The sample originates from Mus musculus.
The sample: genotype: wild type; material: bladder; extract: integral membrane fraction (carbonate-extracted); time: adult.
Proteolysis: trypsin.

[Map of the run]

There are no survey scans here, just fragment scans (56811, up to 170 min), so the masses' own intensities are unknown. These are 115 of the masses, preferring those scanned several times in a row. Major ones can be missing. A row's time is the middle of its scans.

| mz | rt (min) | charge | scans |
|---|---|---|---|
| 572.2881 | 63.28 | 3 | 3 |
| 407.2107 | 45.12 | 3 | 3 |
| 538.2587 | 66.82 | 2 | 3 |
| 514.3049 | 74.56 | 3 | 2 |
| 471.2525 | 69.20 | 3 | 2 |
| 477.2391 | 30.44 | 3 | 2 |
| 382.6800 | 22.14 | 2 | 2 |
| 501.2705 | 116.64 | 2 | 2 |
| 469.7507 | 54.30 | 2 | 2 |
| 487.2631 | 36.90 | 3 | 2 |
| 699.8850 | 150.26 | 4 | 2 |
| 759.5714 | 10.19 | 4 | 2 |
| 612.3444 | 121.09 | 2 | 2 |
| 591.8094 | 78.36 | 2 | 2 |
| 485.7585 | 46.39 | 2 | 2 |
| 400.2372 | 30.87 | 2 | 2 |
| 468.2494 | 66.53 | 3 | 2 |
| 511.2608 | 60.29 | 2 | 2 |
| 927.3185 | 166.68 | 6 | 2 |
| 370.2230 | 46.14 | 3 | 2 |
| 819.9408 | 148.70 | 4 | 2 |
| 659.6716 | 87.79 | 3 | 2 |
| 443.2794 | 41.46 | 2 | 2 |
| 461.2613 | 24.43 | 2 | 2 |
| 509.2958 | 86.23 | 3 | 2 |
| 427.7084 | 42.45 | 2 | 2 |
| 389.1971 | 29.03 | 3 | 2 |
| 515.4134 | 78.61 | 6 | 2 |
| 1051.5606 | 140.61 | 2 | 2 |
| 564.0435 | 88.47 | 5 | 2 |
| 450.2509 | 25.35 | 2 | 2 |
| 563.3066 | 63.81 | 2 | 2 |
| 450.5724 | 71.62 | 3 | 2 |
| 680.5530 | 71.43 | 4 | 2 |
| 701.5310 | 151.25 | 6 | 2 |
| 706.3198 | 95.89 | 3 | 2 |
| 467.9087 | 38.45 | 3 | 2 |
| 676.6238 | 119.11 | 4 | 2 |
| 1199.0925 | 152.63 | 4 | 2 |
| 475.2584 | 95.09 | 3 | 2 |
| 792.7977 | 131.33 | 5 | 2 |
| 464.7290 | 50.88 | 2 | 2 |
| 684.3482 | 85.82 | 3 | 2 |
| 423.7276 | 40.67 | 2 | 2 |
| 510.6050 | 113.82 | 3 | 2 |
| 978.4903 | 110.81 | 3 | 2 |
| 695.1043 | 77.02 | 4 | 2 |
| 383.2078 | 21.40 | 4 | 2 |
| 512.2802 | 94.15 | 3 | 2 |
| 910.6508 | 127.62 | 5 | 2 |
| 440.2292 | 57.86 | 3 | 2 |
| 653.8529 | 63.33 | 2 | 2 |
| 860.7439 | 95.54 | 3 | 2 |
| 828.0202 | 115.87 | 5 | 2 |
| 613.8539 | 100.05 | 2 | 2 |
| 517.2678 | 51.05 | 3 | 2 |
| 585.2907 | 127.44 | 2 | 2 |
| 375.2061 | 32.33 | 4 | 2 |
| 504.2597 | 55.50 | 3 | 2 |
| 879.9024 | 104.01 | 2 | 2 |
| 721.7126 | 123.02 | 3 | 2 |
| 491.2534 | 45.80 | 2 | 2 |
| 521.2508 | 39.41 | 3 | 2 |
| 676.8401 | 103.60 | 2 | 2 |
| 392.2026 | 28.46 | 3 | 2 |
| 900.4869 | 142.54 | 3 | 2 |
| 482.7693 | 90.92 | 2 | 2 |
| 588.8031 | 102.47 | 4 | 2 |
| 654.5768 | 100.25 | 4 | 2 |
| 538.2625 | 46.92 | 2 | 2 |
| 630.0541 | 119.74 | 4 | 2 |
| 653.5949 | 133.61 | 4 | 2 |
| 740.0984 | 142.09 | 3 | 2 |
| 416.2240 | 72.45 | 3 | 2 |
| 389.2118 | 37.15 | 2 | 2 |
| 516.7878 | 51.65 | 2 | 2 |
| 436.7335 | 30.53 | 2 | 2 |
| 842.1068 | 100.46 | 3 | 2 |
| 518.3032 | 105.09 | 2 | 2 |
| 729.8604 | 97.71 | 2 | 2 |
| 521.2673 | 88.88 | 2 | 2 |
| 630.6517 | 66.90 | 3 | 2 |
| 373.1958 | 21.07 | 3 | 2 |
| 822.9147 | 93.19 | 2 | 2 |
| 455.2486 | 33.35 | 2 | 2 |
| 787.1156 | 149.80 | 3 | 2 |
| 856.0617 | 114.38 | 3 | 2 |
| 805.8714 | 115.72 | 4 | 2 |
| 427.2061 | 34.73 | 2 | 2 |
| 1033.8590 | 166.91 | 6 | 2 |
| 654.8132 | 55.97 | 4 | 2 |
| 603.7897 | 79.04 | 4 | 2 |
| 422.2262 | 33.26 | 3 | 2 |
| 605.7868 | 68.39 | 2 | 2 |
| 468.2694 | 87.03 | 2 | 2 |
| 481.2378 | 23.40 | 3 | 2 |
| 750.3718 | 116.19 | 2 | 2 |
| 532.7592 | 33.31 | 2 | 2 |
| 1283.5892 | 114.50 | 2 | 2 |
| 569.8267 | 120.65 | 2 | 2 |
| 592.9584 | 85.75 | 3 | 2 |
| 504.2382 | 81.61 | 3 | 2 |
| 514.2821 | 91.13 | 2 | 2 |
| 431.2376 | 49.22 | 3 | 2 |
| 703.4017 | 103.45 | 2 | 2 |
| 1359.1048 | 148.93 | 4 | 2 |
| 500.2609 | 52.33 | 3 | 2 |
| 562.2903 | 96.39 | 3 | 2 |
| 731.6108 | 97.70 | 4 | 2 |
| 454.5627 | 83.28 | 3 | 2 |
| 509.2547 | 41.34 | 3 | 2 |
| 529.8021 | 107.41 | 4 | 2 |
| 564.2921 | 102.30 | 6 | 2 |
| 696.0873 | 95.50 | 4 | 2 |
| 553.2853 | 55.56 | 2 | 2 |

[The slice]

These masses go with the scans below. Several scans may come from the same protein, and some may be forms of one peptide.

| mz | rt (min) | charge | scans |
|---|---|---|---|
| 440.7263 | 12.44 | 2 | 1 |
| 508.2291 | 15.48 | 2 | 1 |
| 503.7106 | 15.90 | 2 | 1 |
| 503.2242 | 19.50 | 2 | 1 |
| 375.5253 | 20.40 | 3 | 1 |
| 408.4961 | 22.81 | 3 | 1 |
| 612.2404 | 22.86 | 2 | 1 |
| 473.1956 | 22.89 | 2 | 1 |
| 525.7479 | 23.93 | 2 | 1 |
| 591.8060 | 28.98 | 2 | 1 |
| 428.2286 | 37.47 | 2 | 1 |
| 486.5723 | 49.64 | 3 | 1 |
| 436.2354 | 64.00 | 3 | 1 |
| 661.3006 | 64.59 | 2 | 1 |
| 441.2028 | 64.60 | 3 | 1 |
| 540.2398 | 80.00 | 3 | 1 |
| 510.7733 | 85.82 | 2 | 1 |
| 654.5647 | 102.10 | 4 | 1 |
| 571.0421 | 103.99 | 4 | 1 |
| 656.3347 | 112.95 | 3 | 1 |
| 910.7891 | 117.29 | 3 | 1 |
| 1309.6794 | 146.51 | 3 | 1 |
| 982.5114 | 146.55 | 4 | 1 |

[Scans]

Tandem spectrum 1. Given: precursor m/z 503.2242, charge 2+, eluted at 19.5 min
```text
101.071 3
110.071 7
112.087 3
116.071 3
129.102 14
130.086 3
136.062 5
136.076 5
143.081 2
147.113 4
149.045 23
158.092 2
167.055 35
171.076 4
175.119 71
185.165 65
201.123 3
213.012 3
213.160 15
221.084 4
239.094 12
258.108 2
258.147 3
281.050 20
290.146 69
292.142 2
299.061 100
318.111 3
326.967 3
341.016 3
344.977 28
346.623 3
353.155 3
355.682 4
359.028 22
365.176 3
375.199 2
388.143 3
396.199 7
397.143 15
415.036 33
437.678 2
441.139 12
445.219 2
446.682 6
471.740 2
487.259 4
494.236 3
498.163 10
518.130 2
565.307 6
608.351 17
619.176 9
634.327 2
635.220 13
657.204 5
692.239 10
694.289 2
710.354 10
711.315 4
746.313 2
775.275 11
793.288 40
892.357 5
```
Fragment matches: 175.119 (y1) | 290.146 (y2) | 441.139 (y3) | 498.163 (y4) | 635.220 (y5) | 318.111 (y5^2) | 692.239 (y6) | 346.623 (y6^2) | 793.288 (y7) | 892.357 (y8) | 446.682 (y8^2) | 213.160 (b2) | 565.307 (b6) | 158.092 (y1-17) | 775.275 (y7-18) | 388.143 (y7-18^2) | 437.678 (y8-18^2) | 185.165 (a2) | 201.123 (int VT) | 353.155 (int TGHG) | 110.071 (immonium H) | 112.087 (immonium R-17)
Rank 1: LVTGHGC(triox)DR
Probability correct: 0.90
Source protein: Laminin subunit beta-2 (Lamb2, Q61292)

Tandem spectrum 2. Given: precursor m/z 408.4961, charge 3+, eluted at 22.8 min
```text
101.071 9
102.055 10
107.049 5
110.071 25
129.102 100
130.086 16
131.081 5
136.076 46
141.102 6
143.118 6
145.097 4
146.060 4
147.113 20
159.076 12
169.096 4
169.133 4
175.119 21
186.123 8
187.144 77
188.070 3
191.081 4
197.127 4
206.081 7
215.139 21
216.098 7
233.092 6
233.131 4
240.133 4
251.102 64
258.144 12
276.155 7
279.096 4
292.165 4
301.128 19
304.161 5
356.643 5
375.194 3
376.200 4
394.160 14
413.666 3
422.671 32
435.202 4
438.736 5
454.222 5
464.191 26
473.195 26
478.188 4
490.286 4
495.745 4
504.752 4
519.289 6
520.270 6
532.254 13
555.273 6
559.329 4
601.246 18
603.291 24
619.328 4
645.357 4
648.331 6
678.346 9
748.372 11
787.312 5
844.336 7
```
Fragment matches: 175.119 (y1) | 304.161 (y2) | 464.191 (y3) | 601.246 (y4) | 301.128 (y4^2) | 787.312 (y6) | 394.160 (y6^2) | 844.336 (y7) | 422.671 (y7^2) | 473.195 (y8^2) | 279.096 (b2) | 356.643 (y5-18^2) | 413.666 (y7-18^2) | 251.102 (a2) | 216.098 (int TGG) | 102.055 (immonium E) | 110.071 (immonium H) | 136.076 (immonium Y)
Rank 1: DYTGGEHC(cam)ER
Probability correct: 0.99
Source protein: Laminin subunit beta-2 (Lamb2, Q61292)

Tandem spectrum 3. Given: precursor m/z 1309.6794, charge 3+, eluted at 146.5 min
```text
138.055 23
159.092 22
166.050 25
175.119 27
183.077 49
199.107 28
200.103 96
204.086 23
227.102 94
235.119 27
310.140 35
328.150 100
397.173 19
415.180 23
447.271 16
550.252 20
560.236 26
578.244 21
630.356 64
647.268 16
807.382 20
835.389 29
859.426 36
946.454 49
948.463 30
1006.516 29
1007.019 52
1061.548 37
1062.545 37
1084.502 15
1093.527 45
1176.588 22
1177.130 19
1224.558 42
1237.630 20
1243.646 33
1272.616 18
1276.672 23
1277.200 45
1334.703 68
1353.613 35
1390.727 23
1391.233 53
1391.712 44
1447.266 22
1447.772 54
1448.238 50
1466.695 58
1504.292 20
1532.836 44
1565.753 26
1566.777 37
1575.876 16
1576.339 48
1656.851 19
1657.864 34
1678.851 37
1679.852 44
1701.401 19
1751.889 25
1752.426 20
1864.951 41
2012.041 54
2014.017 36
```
Fragment matches: 175.119 (y1) | 630.356 (y6) | 859.426 (y9) | 946.454 (y10) | 1093.527 (y11) | 1224.558 (y12) | 1353.613 (y13) | 1466.695 (y14) | 1565.753 (y15) | 1678.851 (y16) | 2012.041 (y19) | 1006.516 (y19^2) | 1276.672 (y24^2) | 1390.727 (y26^2) | 1447.266 (y27^2) | 1575.876 (y30^2) | 200.103 (b2) | 1061.548 (y20-18^2) | 183.077 (b2-17) | 1656.851 (b16-18) | 1657.864 (b16-17) | 310.140 (int PET-18) | 328.150 (int PET) | 415.180 (int PETS) | 447.271 (int PHVL) | 578.244 (int PETSY) | 1007.019 (y19^2+i) | 1391.233 (y26^2+i) | 1447.772 (y27^2+i) | 1679.852 (y16+i)
Rank 1: AQPETSYSGLLIDSLVLQPHVLVLEMFSGGDAAALER
Probability correct: 0.90
Source protein: Laminin subunit beta-2 (Lamb2, Q61292)

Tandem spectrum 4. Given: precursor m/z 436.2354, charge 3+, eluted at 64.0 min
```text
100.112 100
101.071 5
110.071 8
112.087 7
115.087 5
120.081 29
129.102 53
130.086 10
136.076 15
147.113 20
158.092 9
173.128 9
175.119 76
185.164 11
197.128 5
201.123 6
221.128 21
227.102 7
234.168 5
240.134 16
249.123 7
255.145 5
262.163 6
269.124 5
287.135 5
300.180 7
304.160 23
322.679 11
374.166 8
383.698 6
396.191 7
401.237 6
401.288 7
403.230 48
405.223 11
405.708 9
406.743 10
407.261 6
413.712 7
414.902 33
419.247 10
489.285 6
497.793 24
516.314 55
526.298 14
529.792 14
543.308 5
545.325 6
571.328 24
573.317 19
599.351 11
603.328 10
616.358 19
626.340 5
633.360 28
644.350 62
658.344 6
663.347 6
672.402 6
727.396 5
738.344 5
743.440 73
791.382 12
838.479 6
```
Fragment matches: 175.119 (y1) | 304.160 (y2) | 403.230 (y3) | 516.314 (y4) | 663.347 (y5) | 529.792 (y9^2) | 603.328 (y10^2) | 249.123 (b2) | 405.223 (b3) | 573.317 (b5) | 644.350 (b6) | 322.679 (b6^2) | 791.382 (b7) | 158.092 (y1-17) | 287.135 (y2-17) | 599.351 (y5-64) | 838.479 (y8-64) | 497.793 (y9-64^2) | 571.328 (y10-64^2) | 626.340 (b6-18) | 221.128 (a2) | 616.358 (a6) | 414.902 (p-64^3) | 240.134 (int PAA) | 112.087 (immonium R-17) | 120.081 (immonium F)
Rank 1: TFRPAAM(ox)LVER
Probability correct: 0.99
Source protein: Laminin subunit beta-2 (Lamb2, Q61292)

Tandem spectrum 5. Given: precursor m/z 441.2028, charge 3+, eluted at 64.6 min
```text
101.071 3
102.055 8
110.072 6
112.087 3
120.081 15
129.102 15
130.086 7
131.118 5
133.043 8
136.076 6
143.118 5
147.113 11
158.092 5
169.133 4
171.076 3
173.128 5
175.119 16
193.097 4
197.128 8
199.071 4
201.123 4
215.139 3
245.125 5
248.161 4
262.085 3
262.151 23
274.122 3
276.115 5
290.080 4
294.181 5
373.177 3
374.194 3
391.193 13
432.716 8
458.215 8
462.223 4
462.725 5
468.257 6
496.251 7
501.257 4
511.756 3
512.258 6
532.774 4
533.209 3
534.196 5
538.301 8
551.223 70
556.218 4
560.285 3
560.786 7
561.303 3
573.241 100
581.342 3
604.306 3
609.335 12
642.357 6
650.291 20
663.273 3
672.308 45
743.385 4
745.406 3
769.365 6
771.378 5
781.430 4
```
Fragment matches: 175.119 (y1) | 262.151 (y2) | 391.193 (y3) | 551.223 (y4) | 276.115 (y4^2) | 650.291 (y5) | 458.215 (b3) | 573.241 (b4) | 672.308 (b5) | 771.378 (b6) | 158.092 (y1-17) | 245.125 (y2-17) | 533.209 (y4-18) | 534.196 (y4-17) | 556.218 (b4-17) | 743.385 (a6) | 262.085 (int C(cam)E-28) | 290.080 (int C(cam)E) | 102.055 (immonium E) | 112.087 (immonium R-17) | 133.043 (immonium C(cam))
Rank 1: RWDDVVC(cam)ESR
Probability correct: 0.99
Source protein: Laminin subunit beta-2 (Lamb2, Q61292)

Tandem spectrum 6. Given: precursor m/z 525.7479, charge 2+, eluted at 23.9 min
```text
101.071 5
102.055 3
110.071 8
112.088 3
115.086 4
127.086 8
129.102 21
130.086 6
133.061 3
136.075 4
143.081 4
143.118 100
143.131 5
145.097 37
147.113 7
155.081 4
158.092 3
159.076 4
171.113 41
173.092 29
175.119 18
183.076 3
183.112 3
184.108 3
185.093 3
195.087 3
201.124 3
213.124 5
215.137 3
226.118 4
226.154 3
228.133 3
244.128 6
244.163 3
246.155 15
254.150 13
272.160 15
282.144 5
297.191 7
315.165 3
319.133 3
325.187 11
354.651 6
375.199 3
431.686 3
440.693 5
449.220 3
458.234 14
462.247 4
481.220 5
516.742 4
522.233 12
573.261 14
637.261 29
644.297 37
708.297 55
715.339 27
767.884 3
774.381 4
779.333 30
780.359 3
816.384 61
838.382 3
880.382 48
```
Fragment matches: 175.119 (y1) | 246.155 (y2) | 375.199 (y3) | 522.233 (y4) | 637.261 (y5) | 319.133 (y5^2) | 708.297 (y6) | 354.651 (y6^2) | 779.333 (y7) | 880.382 (y8) | 440.693 (y8^2) | 171.113 (b2) | 272.160 (b3) | 158.092 (y1-17) | 458.234 (y4-64) | 573.261 (y5-64) | 644.297 (y6-64) | 715.339 (y7-64) | 816.384 (y8-64) | 431.686 (y8-18^2) | 481.220 (y9-18^2) | 254.150 (b3-18) | 325.187 (b4-18) | 143.118 (a2) | 244.163 (a3) | 516.742 (p-18^2) | 115.086 (int AA-28) | 143.081 (int AA) | 145.097 (int TA-28) | 155.081 (int TA-18) | 173.092 (int TA) | 183.112 (int VT-18) | 201.124 (int VT) | 226.118 (int TAA-18) | 244.128 (int TAA) | 102.055 (immonium E) | 112.088 (immonium R-17)
Rank 1: AVTAADM(ox)EAR
Probability correct: 0.99
Source protein: Calpain-5 (Capn5, O08688)

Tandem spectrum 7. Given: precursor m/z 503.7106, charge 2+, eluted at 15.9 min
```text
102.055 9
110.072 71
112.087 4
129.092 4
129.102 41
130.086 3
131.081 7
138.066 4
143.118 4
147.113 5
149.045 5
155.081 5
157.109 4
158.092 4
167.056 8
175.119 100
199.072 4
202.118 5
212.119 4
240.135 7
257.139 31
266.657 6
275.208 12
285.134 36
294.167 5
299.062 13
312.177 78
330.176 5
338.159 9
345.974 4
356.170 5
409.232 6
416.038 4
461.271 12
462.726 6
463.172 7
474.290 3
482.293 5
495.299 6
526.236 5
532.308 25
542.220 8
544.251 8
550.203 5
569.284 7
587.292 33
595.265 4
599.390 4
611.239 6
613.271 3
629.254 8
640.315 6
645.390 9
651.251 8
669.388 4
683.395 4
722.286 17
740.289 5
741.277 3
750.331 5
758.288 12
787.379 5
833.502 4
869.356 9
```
Fragment matches: 175.119 (y1) | 312.177 (y2) | 463.172 (y3) | 550.203 (y4) | 651.251 (y5) | 722.286 (y6) | 869.356 (y7) | 285.134 (b2) | 356.170 (b3) | 544.251 (b5) | 157.109 (y1-18) | 158.092 (y1-17) | 294.167 (y2-18) | 338.159 (b3-18) | 526.236 (b5-18) | 257.139 (a2) | 110.072 (immonium H) | 112.087 (immonium R-17)
Rank 1: HFATSC(triox)HR
Probability correct: 0.90
Source protein: Laminin subunit beta-2 (Lamb2, Q61292)

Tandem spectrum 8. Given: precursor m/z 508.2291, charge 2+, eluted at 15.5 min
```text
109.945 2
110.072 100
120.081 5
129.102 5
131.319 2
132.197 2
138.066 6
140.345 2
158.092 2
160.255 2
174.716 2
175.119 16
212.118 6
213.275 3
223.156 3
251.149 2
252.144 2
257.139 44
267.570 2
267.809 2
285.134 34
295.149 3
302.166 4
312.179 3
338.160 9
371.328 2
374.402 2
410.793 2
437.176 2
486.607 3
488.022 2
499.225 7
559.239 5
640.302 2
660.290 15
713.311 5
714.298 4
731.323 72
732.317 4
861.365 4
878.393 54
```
Compared with scan 7, the neutral mass is about 9.04 Da heavier. Shared peaks include that scan's b2, y1 and y2. Moved by the same mass: that scan's y4 to 559.239, y5 to 660.290, y6 to 731.323, y7 to 878.393.
Fragment matches: 175.119 (y1) | 312.179 (y2) | 559.239 (y4) | 660.290 (y5) | 731.323 (y6) | 878.393 (y7) | 285.134 (b2) | 158.092 (y1-17) | 295.149 (y2-17) | 713.311 (y6-18) | 714.298 (y6-17) | 861.365 (y7-17) | 338.160 (b3-18) | 257.139 (a2) | 499.225 (p-18^2) | 110.072 (immonium H) | 120.081 (immonium F)
Rank 1: HFATSC(cam)HR
Probability correct: 0.99
Source protein: Laminin subunit beta-2 (Lamb2, Q61292)

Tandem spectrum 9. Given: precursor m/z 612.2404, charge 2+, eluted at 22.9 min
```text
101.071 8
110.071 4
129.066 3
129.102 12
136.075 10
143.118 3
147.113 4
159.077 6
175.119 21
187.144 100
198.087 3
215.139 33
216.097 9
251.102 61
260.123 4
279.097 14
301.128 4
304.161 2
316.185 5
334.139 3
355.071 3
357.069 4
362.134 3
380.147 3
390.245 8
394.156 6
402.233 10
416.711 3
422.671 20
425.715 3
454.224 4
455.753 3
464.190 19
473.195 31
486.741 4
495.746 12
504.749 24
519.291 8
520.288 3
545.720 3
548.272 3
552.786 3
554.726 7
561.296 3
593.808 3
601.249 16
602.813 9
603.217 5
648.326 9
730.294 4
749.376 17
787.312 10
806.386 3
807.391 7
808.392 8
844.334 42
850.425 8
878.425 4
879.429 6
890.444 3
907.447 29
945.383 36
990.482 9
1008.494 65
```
The same neutral mass as scan 2, at another charge and at about the same time. Shared peaks include scan 2's y2, y3, y4, y6, y6^2, y7, y7^2 and y8^2.
Fragment matches: 175.119 (y1) | 304.161 (y2) | 464.190 (y3) | 601.249 (y4) | 730.294 (y5) | 787.312 (y6) | 394.156 (y6^2) | 844.334 (y7) | 422.671 (y7^2) | 945.383 (y8) | 473.195 (y8^2) | 554.726 (y9^2) | 279.097 (b2) | 380.147 (b3) | 545.720 (y9-18^2) | 362.134 (b3-18) | 251.102 (a2) | 198.087 (int TGG-18) | 216.097 (int TGG) | 110.071 (immonium H) | 136.075 (immonium Y)
Rank 1: DYTGGEHC(cam)ER
Probability correct: 0.99
Source protein: Laminin subunit beta-2 (Lamb2, Q61292)
Looks chimeric with: TLTGTTEESKR (2+, m/z 611.82): 215.139 (b2) | 316.185 (b3) | 390.245 (y3) | 519.291 (y4) | 648.326 (y5) | 749.376 (y6) | 850.425 (y7) | 907.447 (y8) | 1008.494 (y9)

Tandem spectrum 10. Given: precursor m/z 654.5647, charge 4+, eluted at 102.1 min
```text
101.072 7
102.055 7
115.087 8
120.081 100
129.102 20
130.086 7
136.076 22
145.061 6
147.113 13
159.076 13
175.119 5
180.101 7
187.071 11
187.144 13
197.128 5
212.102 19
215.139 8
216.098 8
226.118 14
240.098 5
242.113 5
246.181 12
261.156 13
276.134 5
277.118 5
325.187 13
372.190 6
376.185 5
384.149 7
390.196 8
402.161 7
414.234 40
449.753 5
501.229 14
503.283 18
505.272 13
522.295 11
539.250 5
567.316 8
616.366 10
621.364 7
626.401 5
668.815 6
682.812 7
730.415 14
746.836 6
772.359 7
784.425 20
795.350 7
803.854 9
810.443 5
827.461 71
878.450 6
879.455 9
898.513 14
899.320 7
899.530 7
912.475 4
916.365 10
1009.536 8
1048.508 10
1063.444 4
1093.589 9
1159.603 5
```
Fragment matches: 147.113 (y1) | 246.181 (y2) | 522.295 (y4) | 621.364 (y5) | 784.425 (y6) | 912.475 (y7) | 1009.536 (y8) | 505.272 (y8^2) | 145.061 (b2) | 682.812 (b12^2) | 746.836 (b13^2) | 803.854 (b14^2) | 129.102 (y1-18) | 130.086 (y1-17) | 795.350 (b14-17^2) | 376.185 (int VFE) | 539.250 (int YVFE) | 101.072 (immonium Q) | 102.055 (immonium E) | 120.081 (immonium F) | 136.076 (immonium Y)
Rank 1: SGGC(cam)INHKDTFFQNPQYVFEVK
Probability correct: 0.90
Source protein: Calpain-5 (Capn5, O08688)

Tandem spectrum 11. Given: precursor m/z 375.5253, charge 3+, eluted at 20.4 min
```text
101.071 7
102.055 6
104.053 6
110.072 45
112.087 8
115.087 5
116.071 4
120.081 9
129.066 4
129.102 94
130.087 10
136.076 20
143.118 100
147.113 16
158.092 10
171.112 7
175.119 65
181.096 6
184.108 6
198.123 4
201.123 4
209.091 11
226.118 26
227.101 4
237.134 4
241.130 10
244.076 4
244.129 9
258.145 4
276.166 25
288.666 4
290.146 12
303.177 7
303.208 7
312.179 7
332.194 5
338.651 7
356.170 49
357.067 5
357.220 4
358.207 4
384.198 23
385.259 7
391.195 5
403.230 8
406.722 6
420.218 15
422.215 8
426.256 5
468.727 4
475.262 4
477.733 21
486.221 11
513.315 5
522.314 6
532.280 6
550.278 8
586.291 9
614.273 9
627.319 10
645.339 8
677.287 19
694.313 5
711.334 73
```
Fragment matches: 175.119 (y1) | 312.179 (y2) | 486.221 (y3) | 614.273 (y4) | 711.334 (y5) | 356.170 (y5^2) | 420.218 (y6^2) | 477.733 (y7^2) | 171.112 (b2) | 158.092 (y1-17) | 694.313 (y5-17) | 468.727 (y7-18^2) | 143.118 (a2) | 258.145 (a3) | 198.123 (int PQ-28) | 226.118 (int PQ) | 244.129 (int DK) | 101.071 (immonium Q) | 110.072 (immonium H) | 112.087 (immonium R-17)
Rank 1: GIDKPQC(pam)HR
Probability correct: 0.90
Source protein: Laminin subunit beta-2 (Lamb2, Q61292)

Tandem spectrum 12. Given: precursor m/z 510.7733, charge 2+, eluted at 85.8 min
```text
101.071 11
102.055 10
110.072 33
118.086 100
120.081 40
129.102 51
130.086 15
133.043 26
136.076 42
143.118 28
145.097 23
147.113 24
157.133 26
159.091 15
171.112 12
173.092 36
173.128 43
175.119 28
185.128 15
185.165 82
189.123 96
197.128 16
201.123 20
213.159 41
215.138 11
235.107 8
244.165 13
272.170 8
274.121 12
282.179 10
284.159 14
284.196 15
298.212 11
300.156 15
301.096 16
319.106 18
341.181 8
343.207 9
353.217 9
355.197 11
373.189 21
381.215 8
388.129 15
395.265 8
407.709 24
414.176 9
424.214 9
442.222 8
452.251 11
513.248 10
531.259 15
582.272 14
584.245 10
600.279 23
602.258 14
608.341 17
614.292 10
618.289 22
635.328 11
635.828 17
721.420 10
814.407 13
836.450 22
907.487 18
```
Fragment matches: 118.086 (y1) | 189.123 (y2) | 213.159 (b2) | 373.189 (b3) | 531.259 (b5) | 618.289 (b6) | 171.112 (y2-18) | 513.248 (b5-18) | 600.279 (b6-18) | 814.407 (b8-18) | 185.165 (a2) | 301.096 (int C(cam)SA-18) | 319.106 (int C(cam)SA) | 133.043 (immonium C(cam))
Rank 1: VLC(cam)SASLTAV
Probability correct: 0.99
Source protein: Calpain-5 (Capn5, O08688)

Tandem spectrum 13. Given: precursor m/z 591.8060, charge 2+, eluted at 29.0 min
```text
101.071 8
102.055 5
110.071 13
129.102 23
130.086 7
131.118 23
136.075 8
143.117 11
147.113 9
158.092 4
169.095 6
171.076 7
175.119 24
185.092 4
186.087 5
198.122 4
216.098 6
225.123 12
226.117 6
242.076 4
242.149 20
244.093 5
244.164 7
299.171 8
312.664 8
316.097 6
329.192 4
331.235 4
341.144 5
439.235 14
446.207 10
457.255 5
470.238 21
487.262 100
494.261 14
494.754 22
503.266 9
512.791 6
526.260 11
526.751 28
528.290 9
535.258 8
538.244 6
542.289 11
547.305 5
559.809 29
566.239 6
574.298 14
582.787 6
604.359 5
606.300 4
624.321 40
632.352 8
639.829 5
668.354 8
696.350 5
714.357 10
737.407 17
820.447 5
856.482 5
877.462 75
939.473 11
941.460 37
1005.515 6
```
Fragment matches: 175.119 (y1) | 487.262 (y4) | 624.321 (y5) | 312.664 (y5^2) | 737.407 (y6) | 941.460 (y8) | 535.258 (y9^2) | 242.149 (b2) | 299.171 (b3) | 446.207 (b4) | 696.350 (b6) | 158.092 (y1-17) | 470.238 (y4-17) | 820.447 (y7-64) | 877.462 (y8-64) | 1005.515 (y9-64) | 503.266 (y9-64^2) | 526.260 (y9-18^2) | 526.751 (y9-17^2) | 225.123 (b2-17) | 632.352 (b6-64) | 668.354 (a6) | 559.809 (p-64^2) | 186.087 (int QG) | 216.098 (int NT) | 101.071 (immonium Q) | 110.071 (immonium H)
Rank 1: IQGM(ox)LHPNTR
Probability correct: 0.99
Source protein: Laminin subunit beta-2 (Lamb2, Q61292)

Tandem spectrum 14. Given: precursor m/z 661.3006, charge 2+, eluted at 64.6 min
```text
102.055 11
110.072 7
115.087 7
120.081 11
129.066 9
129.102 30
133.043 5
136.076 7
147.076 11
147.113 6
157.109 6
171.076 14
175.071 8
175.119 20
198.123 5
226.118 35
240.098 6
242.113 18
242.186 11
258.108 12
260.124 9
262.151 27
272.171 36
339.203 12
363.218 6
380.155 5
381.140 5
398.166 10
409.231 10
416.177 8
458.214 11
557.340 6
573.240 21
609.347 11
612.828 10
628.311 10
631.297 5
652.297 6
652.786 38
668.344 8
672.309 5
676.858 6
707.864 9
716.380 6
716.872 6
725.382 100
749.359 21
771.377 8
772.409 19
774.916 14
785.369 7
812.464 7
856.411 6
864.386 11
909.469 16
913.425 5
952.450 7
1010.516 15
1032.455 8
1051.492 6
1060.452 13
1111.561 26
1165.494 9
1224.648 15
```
Same neutral mass as scan 5, in a different charge state and at about the same time. Recurring here: scan 5's b3, b4, b5, b6, y1 and y2.
Fragment matches: 175.119 (y1) | 262.151 (y2) | 749.359 (y6) | 864.386 (y7) | 1165.494 (y9) | 458.214 (b3) | 573.240 (b4) | 672.309 (b5) | 771.377 (b6) | 1060.452 (b8) | 157.109 (y1-18) | 1032.455 (a8) | 652.297 (p-18^2) | 652.786 (p-17^2) | 102.055 (immonium E) | 133.043 (immonium C(cam))
Rank 1: RWDDVVC(cam)ESR
Probability correct: 0.99
Source protein: Laminin subunit beta-2 (Lamb2, Q61292)

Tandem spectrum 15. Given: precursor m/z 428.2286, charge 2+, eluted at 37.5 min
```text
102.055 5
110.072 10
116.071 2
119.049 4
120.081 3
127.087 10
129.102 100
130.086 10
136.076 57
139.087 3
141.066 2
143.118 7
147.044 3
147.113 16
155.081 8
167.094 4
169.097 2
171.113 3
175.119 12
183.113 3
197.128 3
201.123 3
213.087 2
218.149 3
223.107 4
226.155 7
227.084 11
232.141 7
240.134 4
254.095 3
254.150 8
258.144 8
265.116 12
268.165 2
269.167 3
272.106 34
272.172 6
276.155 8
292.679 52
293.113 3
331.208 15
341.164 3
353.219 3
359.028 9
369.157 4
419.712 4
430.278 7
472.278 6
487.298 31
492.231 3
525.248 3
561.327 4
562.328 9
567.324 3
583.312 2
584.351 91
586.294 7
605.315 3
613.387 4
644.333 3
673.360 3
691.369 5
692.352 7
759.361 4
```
Fragment matches: 175.119 (y1) | 232.141 (y2) | 331.208 (y3) | 430.278 (y4) | 487.298 (y5) | 584.351 (y6) | 292.679 (y6^2) | 272.106 (b2) | 369.157 (b3) | 525.248 (b5) | 567.324 (y6-17) | 254.095 (b2-18) | 341.164 (a3) | 419.712 (p-17^2) | 254.150 (int PGV) | 353.219 (int PGVV)
Rank 1: C(pyrocam)KPGVVGR
Probability correct: 0.75
Competing matches: another sequence or form (prob. 0.25)
Source protein: Laminin subunit beta-2 (Lamb2, Q61292), if the peptide is right

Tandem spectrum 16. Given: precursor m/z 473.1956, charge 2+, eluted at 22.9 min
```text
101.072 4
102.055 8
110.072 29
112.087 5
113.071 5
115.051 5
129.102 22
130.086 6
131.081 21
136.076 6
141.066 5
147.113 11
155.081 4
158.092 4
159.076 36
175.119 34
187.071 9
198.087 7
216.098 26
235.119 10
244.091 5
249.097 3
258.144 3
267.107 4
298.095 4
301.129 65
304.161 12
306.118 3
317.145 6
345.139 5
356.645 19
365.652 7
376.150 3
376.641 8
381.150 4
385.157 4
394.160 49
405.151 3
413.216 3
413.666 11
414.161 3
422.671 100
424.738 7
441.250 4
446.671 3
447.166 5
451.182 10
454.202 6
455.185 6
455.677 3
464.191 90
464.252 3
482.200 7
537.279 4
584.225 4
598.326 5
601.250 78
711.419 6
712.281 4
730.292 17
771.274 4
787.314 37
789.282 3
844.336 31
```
Against scan 9, the neutral mass is about 278.09 Da lighter. Shared peaks include that scan's y2, y3, y4, y5, y6, y6^2, y7 and y7^2.
Fragment matches: 175.119 (y1) | 304.161 (y2) | 464.191 (y3) | 601.250 (y4) | 301.129 (y4^2) | 730.292 (y5) | 365.652 (y5^2) | 787.314 (y6) | 394.160 (y6^2) | 844.336 (y7) | 422.671 (y7^2) | 159.076 (b2) | 216.098 (b3) | 345.139 (b4) | 482.200 (b5) | 771.274 (b7) | 158.092 (y1-17) | 447.166 (y3-17) | 584.225 (y4-17) | 712.281 (y5-18) | 356.645 (y5-18^2) | 385.157 (y6-18^2) | 413.666 (y7-18^2) | 414.161 (y7-17^2) | 141.066 (b2-18) | 198.087 (b3-18) | 131.081 (a2) | 317.145 (a4) | 454.202 (a5) | 115.051 (int GG) | 187.071 (int GE) | 244.091 (int GGE) | 249.097 (int EH-18) | 267.107 (int EH) | 298.095 (int HC(cam)) | 381.150 (int GGEH) | 102.055 (immonium E) | 110.072 (immonium H) | 112.087 (immonium R-17)
Rank 1: TGGEHC(cam)ER
Probability correct: 0.99
Source protein: Laminin subunit beta-2 (Lamb2, Q61292)

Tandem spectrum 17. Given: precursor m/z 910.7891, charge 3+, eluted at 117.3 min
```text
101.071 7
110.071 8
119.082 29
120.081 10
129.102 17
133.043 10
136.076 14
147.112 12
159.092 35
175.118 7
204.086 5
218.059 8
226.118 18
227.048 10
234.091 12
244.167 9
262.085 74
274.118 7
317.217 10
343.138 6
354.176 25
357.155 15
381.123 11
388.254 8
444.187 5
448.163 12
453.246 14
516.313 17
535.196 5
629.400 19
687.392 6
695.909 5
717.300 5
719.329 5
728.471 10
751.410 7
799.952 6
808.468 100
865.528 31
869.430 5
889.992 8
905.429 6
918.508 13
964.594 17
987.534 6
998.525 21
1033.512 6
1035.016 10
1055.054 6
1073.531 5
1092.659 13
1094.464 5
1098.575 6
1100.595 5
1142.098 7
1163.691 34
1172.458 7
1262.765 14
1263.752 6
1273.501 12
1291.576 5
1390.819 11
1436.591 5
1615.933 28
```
Fragment matches: 147.112 (y1) | 317.217 (y3) | 388.254 (y4) | 516.313 (y6) | 629.400 (y7) | 728.471 (y8) | 865.528 (y9) | 964.594 (y10) | 1092.659 (y11) | 1163.691 (y12) | 1262.765 (y13) | 1390.819 (y14) | 695.909 (y14^2) | 1615.933 (y16) | 808.468 (y16^2) | 889.992 (y17^2) | 918.508 (y18^2) | 998.525 (y19^2) | 1055.054 (y20^2) | 1098.575 (y21^2) | 1142.098 (y22^2) | 262.085 (b2) | 448.163 (b3) | 535.196 (b4) | 129.102 (y1-18) | 687.392 (y14-17^2) | 799.952 (y16-17^2) | 717.300 (b6-18) | 234.091 (a2) | 218.059 (int C(cam)G) | 226.118 (int PQ) | 274.118 (int WS) | 354.176 (int PQQ) | 381.123 (int C(cam)GY) | 453.246 (int PQQV) | 101.071 (immonium Q) | 110.071 (immonium H) | 133.043 (immonium C(cam)) | 136.076 (immonium Y) | 159.092 (immonium W)
Rank 1: TC(cam)WSSLC(cam)GYPQQVAQVHVLGAAGLK
Probability correct: 0.99
Source protein: Calpain-5 (Capn5, O08688)

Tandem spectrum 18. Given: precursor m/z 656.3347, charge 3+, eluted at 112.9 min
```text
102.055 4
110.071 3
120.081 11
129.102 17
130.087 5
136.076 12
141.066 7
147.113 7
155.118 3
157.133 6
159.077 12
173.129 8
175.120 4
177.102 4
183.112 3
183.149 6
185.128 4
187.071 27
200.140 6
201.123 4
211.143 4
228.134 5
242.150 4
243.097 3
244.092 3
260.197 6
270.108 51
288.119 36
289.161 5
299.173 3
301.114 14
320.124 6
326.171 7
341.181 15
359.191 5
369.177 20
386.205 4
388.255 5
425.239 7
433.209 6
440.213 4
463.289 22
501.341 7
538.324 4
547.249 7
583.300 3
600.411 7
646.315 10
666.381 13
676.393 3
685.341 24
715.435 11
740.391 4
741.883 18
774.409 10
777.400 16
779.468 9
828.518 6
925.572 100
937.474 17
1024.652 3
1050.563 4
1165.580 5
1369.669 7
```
Fragment matches: 175.120 (y1) | 289.161 (y2) | 547.249 (y4) | 646.315 (y5) | 774.409 (y6) | 937.474 (y7) | 1050.563 (y8) | 1165.580 (y9) | 583.300 (y9^2) | 1369.669 (y11) | 685.341 (y11^2) | 741.883 (y12^2) | 777.400 (y13^2) | 187.071 (b2) | 301.114 (b3) | 159.077 (a2) | 242.150 (int AIG) | 299.173 (int NLA) | 320.124 (int GFD) | 433.209 (int IGFD) | 102.055 (immonium E) | 120.081 (immonium F) | 136.076 (immonium Y)
Rank 1: GENLAIGFDIYKVEENR
Probability correct: 0.99
Source protein: Calpain-5 (Capn5, O08688)
Looks chimeric with: GETVPLDVLQIK (2+, m/z 656.38): 147.113 (y1) | 260.197 (y2) | 288.119 (b3) | 388.255 (y3) | 501.341 (y4) | 600.411 (y5) | 715.435 (y6) | 828.518 (y7) | 925.572 (y8)

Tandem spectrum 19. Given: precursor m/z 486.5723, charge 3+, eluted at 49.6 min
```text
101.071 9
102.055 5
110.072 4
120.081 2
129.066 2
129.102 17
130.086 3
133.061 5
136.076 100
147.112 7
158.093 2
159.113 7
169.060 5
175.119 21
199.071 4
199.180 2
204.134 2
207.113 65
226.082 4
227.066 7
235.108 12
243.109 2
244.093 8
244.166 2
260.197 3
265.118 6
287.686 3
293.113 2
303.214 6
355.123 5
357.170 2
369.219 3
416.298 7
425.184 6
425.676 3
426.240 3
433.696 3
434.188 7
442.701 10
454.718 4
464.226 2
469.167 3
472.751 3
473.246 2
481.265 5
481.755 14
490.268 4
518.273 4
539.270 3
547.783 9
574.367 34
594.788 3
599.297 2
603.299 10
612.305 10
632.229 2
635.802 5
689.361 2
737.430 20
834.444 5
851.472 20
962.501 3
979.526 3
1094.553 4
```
Fragment matches: 175.119 (y1) | 303.214 (y2) | 416.298 (y3) | 574.367 (y5) | 287.686 (y5^2) | 737.430 (y6) | 369.219 (y6^2) | 851.472 (y7) | 426.240 (y7^2) | 979.526 (y8) | 490.268 (y8^2) | 1094.553 (y9) | 547.783 (y9^2) | 612.305 (y10^2) | 235.108 (b2) | 158.093 (y1-17) | 834.444 (y7-17) | 962.501 (y8-17) | 481.265 (y8-18^2) | 481.755 (y8-17^2) | 539.270 (y9-17^2) | 603.299 (y10-18^2) | 207.113 (a2) | 243.109 (int QN) | 244.093 (int DQ) | 265.118 (int YE-28) | 293.113 (int YE) | 101.071 (immonium Q) | 102.055 (immonium E) | 136.076 (immonium Y)
Rank 1: AYEDQNYSALKR
Probability correct: 0.99
Source protein: Calpain-5 (Capn5, O08688)

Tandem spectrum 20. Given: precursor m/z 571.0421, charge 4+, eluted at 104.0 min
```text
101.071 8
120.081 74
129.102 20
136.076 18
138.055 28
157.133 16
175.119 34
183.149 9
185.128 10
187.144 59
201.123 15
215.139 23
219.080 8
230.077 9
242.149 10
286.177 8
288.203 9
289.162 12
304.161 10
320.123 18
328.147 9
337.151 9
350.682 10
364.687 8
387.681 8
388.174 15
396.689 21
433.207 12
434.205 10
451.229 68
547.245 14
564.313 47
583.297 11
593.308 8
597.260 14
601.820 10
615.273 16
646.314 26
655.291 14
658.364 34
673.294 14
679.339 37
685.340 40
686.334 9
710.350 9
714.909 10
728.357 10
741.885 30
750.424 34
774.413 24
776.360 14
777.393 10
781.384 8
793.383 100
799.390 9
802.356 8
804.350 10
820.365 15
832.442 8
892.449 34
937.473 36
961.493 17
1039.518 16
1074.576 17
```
Relative to scan 18, this peptide measures about 314.16 Da heavier. The peaks in common include that scan's y4, y5, y6, y7, y9^2, y11^2, y12^2 and y13^2. Shifted by that mass: that scan's b3 to 615.273 (b6 here).
Fragment matches: 175.119 (y1) | 289.162 (y2) | 547.245 (y4) | 646.314 (y5) | 774.413 (y6) | 937.473 (y7) | 583.297 (y9^2) | 685.340 (y11^2) | 741.885 (y12^2) | 777.393 (y13^2) | 615.273 (b6) | 728.357 (b7) | 364.687 (b7^2) | 799.390 (b8) | 1039.518 (y18-17^2) | 597.260 (b6-18) | 710.350 (b7-18) | 781.384 (b8-18) | 242.149 (int AIG) | 320.123 (int GFD) | 433.207 (int IGFD) | 120.081 (immonium F) | 136.076 (immonium Y)
Rank 1: EGKGENLAIGFDIYKVEENR
Probability correct: 0.99
Source protein: Calpain-5 (Capn5, O08688)

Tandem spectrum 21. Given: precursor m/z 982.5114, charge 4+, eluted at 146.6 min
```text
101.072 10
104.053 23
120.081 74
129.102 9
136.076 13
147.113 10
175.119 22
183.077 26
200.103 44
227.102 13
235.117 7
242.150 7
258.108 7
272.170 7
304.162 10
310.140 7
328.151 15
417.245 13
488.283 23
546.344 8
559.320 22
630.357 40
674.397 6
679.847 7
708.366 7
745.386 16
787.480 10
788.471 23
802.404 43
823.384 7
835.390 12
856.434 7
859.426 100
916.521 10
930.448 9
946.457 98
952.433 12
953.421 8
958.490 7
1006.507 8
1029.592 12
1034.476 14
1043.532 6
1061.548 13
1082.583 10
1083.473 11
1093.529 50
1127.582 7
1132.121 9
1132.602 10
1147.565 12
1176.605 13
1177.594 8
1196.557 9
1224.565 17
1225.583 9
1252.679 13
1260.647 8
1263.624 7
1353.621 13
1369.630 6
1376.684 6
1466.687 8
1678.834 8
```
The same neutral mass as scan 3, in a different charge state and at about the same time. The peaks in common include that scan's y9, y10, y11, y12, y13, y14, y16 and y19^2.
Fragment matches: 175.119 (y1) | 304.162 (y2) | 417.245 (y3) | 488.283 (y4) | 559.320 (y5) | 630.357 (y6) | 745.386 (y7) | 802.404 (y8) | 859.426 (y9) | 946.457 (y10) | 1093.529 (y11) | 1224.565 (y12) | 1353.621 (y13) | 1466.687 (y14) | 1678.834 (y16) | 1006.507 (y19^2) | 200.103 (b2) | 1034.476 (b10) | 1147.565 (b11) | 1260.647 (b12) | 1061.548 (y20-18^2) | 183.077 (b2-17) | 227.102 (int PE) | 235.117 (int PH) | 242.150 (int LQ) | 258.108 (int DAA) | 310.140 (int PET-18) | 328.151 (int PET) | 546.344 (int PHVLV) | 101.072 (immonium Q) | 104.053 (immonium M) | 120.081 (immonium F) | 136.076 (immonium Y)
Rank 1: AQPETSYSGLLIDSLVLQPHVLVLEMFSGGDAAALER
Probability correct: 0.99
Source protein: Laminin subunit beta-2 (Lamb2, Q61292)

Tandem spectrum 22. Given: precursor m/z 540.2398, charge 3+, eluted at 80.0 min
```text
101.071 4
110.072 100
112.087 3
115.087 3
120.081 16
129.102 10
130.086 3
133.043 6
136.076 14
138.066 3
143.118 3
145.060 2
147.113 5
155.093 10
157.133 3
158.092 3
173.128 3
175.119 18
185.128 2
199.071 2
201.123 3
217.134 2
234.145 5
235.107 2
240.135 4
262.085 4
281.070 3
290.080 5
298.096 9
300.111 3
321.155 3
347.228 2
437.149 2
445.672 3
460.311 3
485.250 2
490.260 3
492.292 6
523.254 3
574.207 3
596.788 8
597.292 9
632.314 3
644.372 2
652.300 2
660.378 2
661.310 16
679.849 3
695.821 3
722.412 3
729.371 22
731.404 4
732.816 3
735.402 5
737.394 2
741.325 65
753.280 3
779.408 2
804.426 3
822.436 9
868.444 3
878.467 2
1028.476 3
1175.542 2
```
Fragment matches: 175.119 (y1) | 485.250 (y3) | 632.314 (y4) | 729.371 (y5) | 523.254 (y7^2) | 596.788 (y8^2) | 661.310 (y9^2) | 741.325 (y10^2) | 298.096 (b2) | 574.207 (b4) | 445.672 (b6^2) | 158.092 (y1-17) | 321.155 (y2-17) | 868.444 (y6-17) | 1028.476 (y7-17) | 1175.542 (y8-17) | 652.300 (y9-18^2) | 732.816 (y10-17^2) | 262.085 (int C(cam)E-28) | 290.080 (int C(cam)E) | 437.149 (int C(cam)EF) | 110.072 (immonium H) | 112.087 (immonium R-17) | 120.081 (immonium F) | 133.043 (immonium C(cam)) | 136.076 (immonium Y) | 597.292 (y8^2+i)
Rank 1: HC(cam)EFC(cam)RPFFYR
Probability correct: 0.99
Source protein: Laminin subunit beta-2 (Lamb2, Q61292)

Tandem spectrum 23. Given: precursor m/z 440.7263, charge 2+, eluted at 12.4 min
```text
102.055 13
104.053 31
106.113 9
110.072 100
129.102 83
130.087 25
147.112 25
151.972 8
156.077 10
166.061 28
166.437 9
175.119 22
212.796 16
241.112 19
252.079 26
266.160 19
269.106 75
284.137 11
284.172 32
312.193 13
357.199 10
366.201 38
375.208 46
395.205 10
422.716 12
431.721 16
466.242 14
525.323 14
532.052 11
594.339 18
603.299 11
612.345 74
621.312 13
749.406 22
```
Fragment matches: 147.112 (y1) | 284.172 (y2) | 525.323 (y4) | 612.345 (y5) | 749.406 (y6) | 375.208 (y6^2) | 269.106 (b2) | 129.102 (y1-18) | 130.087 (y1-17) | 266.160 (y2-18) | 395.205 (y3-17) | 594.339 (y5-18) | 366.201 (y6-18^2) | 241.112 (a2) | 431.721 (p-18^2) | 466.242 (int HSLQ) | 104.053 (immonium M) | 110.072 (immonium H)
Rank 1: MHSLQHK
Probability correct: 0.99
Source protein: Calpain-5 (Capn5, O08688)

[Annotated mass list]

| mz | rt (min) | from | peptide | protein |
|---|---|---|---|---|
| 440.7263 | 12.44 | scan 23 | MHSLQHK | Capn5 |
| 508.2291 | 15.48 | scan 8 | HFATSC(cam)HR | Lamb2 |
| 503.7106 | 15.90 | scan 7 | HFATSC(triox)HR | Lamb2 |
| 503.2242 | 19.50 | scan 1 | LVTGHGC(triox)DR | Lamb2 |
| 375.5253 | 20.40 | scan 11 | GIDKPQC(pam)HR | Lamb2 |
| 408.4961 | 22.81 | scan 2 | DYTGGEHC(cam)ER | Lamb2 |
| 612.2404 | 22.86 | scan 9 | DYTGGEHC(cam)ER | Lamb2 |
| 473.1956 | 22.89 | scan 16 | TGGEHC(cam)ER | Lamb2 |
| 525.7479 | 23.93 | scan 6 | AVTAADM(ox)EAR | Capn5 |
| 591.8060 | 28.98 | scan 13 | IQGM(ox)LHPNTR | Lamb2 |
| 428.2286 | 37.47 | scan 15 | C(pyrocam)KPGVVGR (uncertain) | Lamb2, if the peptide is right |
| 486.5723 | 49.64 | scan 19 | AYEDQNYSALKR | Capn5 |
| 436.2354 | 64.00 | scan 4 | TFRPAAM(ox)LVER | Lamb2 |
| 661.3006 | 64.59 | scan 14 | RWDDVVC(cam)ESR | Lamb2 |
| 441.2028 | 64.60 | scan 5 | RWDDVVC(cam)ESR | Lamb2 |
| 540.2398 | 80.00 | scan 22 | HC(cam)EFC(cam)RPFFYR | Lamb2 |
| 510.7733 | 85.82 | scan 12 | VLC(cam)SASLTAV | Capn5 |
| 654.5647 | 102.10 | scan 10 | SGGC(cam)INHKDTFFQNPQYVFEVK | Capn5 |
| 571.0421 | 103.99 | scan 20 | EGKGENLAIGFDIYKVEENR | Capn5 |
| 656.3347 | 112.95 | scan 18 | GENLAIGFDIYKVEENR | Capn5 |
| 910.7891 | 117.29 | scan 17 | TC(cam)WSSLC(cam)GYPQQVAQVHVLGAAGLK | Capn5 |
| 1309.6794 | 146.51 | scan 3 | AQPETSYSGLLIDSLVLQPHVLVLEMFSGGDAAALER | Lamb2 |
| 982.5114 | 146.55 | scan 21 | AQPETSYSGLLIDSLVLQPHVLVLEMFSGGDAAALER | Lamb2 |

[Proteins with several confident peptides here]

- Scans 1, 2, 3, 4, 5, 7, 8, 9, 11, 13, 14, 16, 21 and 22: 10 peptides of Laminin subunit beta-2 (Lamb2, Q61292). These scans cover residues 157-167, 199-208, 388-398, 499-507, 667-676, 705-741, 899-908, 939-946 and 1150-1158 of its 1799 residues. Scan 15 may belong here too.
- Scans 6, 10, 12, 17, 18, 19, 20 and 23: 8 peptides of Calpain-5 (Capn5, O08688). These scans cover residues 7-18, 234-243, 374-395, 416-435, 439-445, 506-530 and 631-640 of its 640 residues.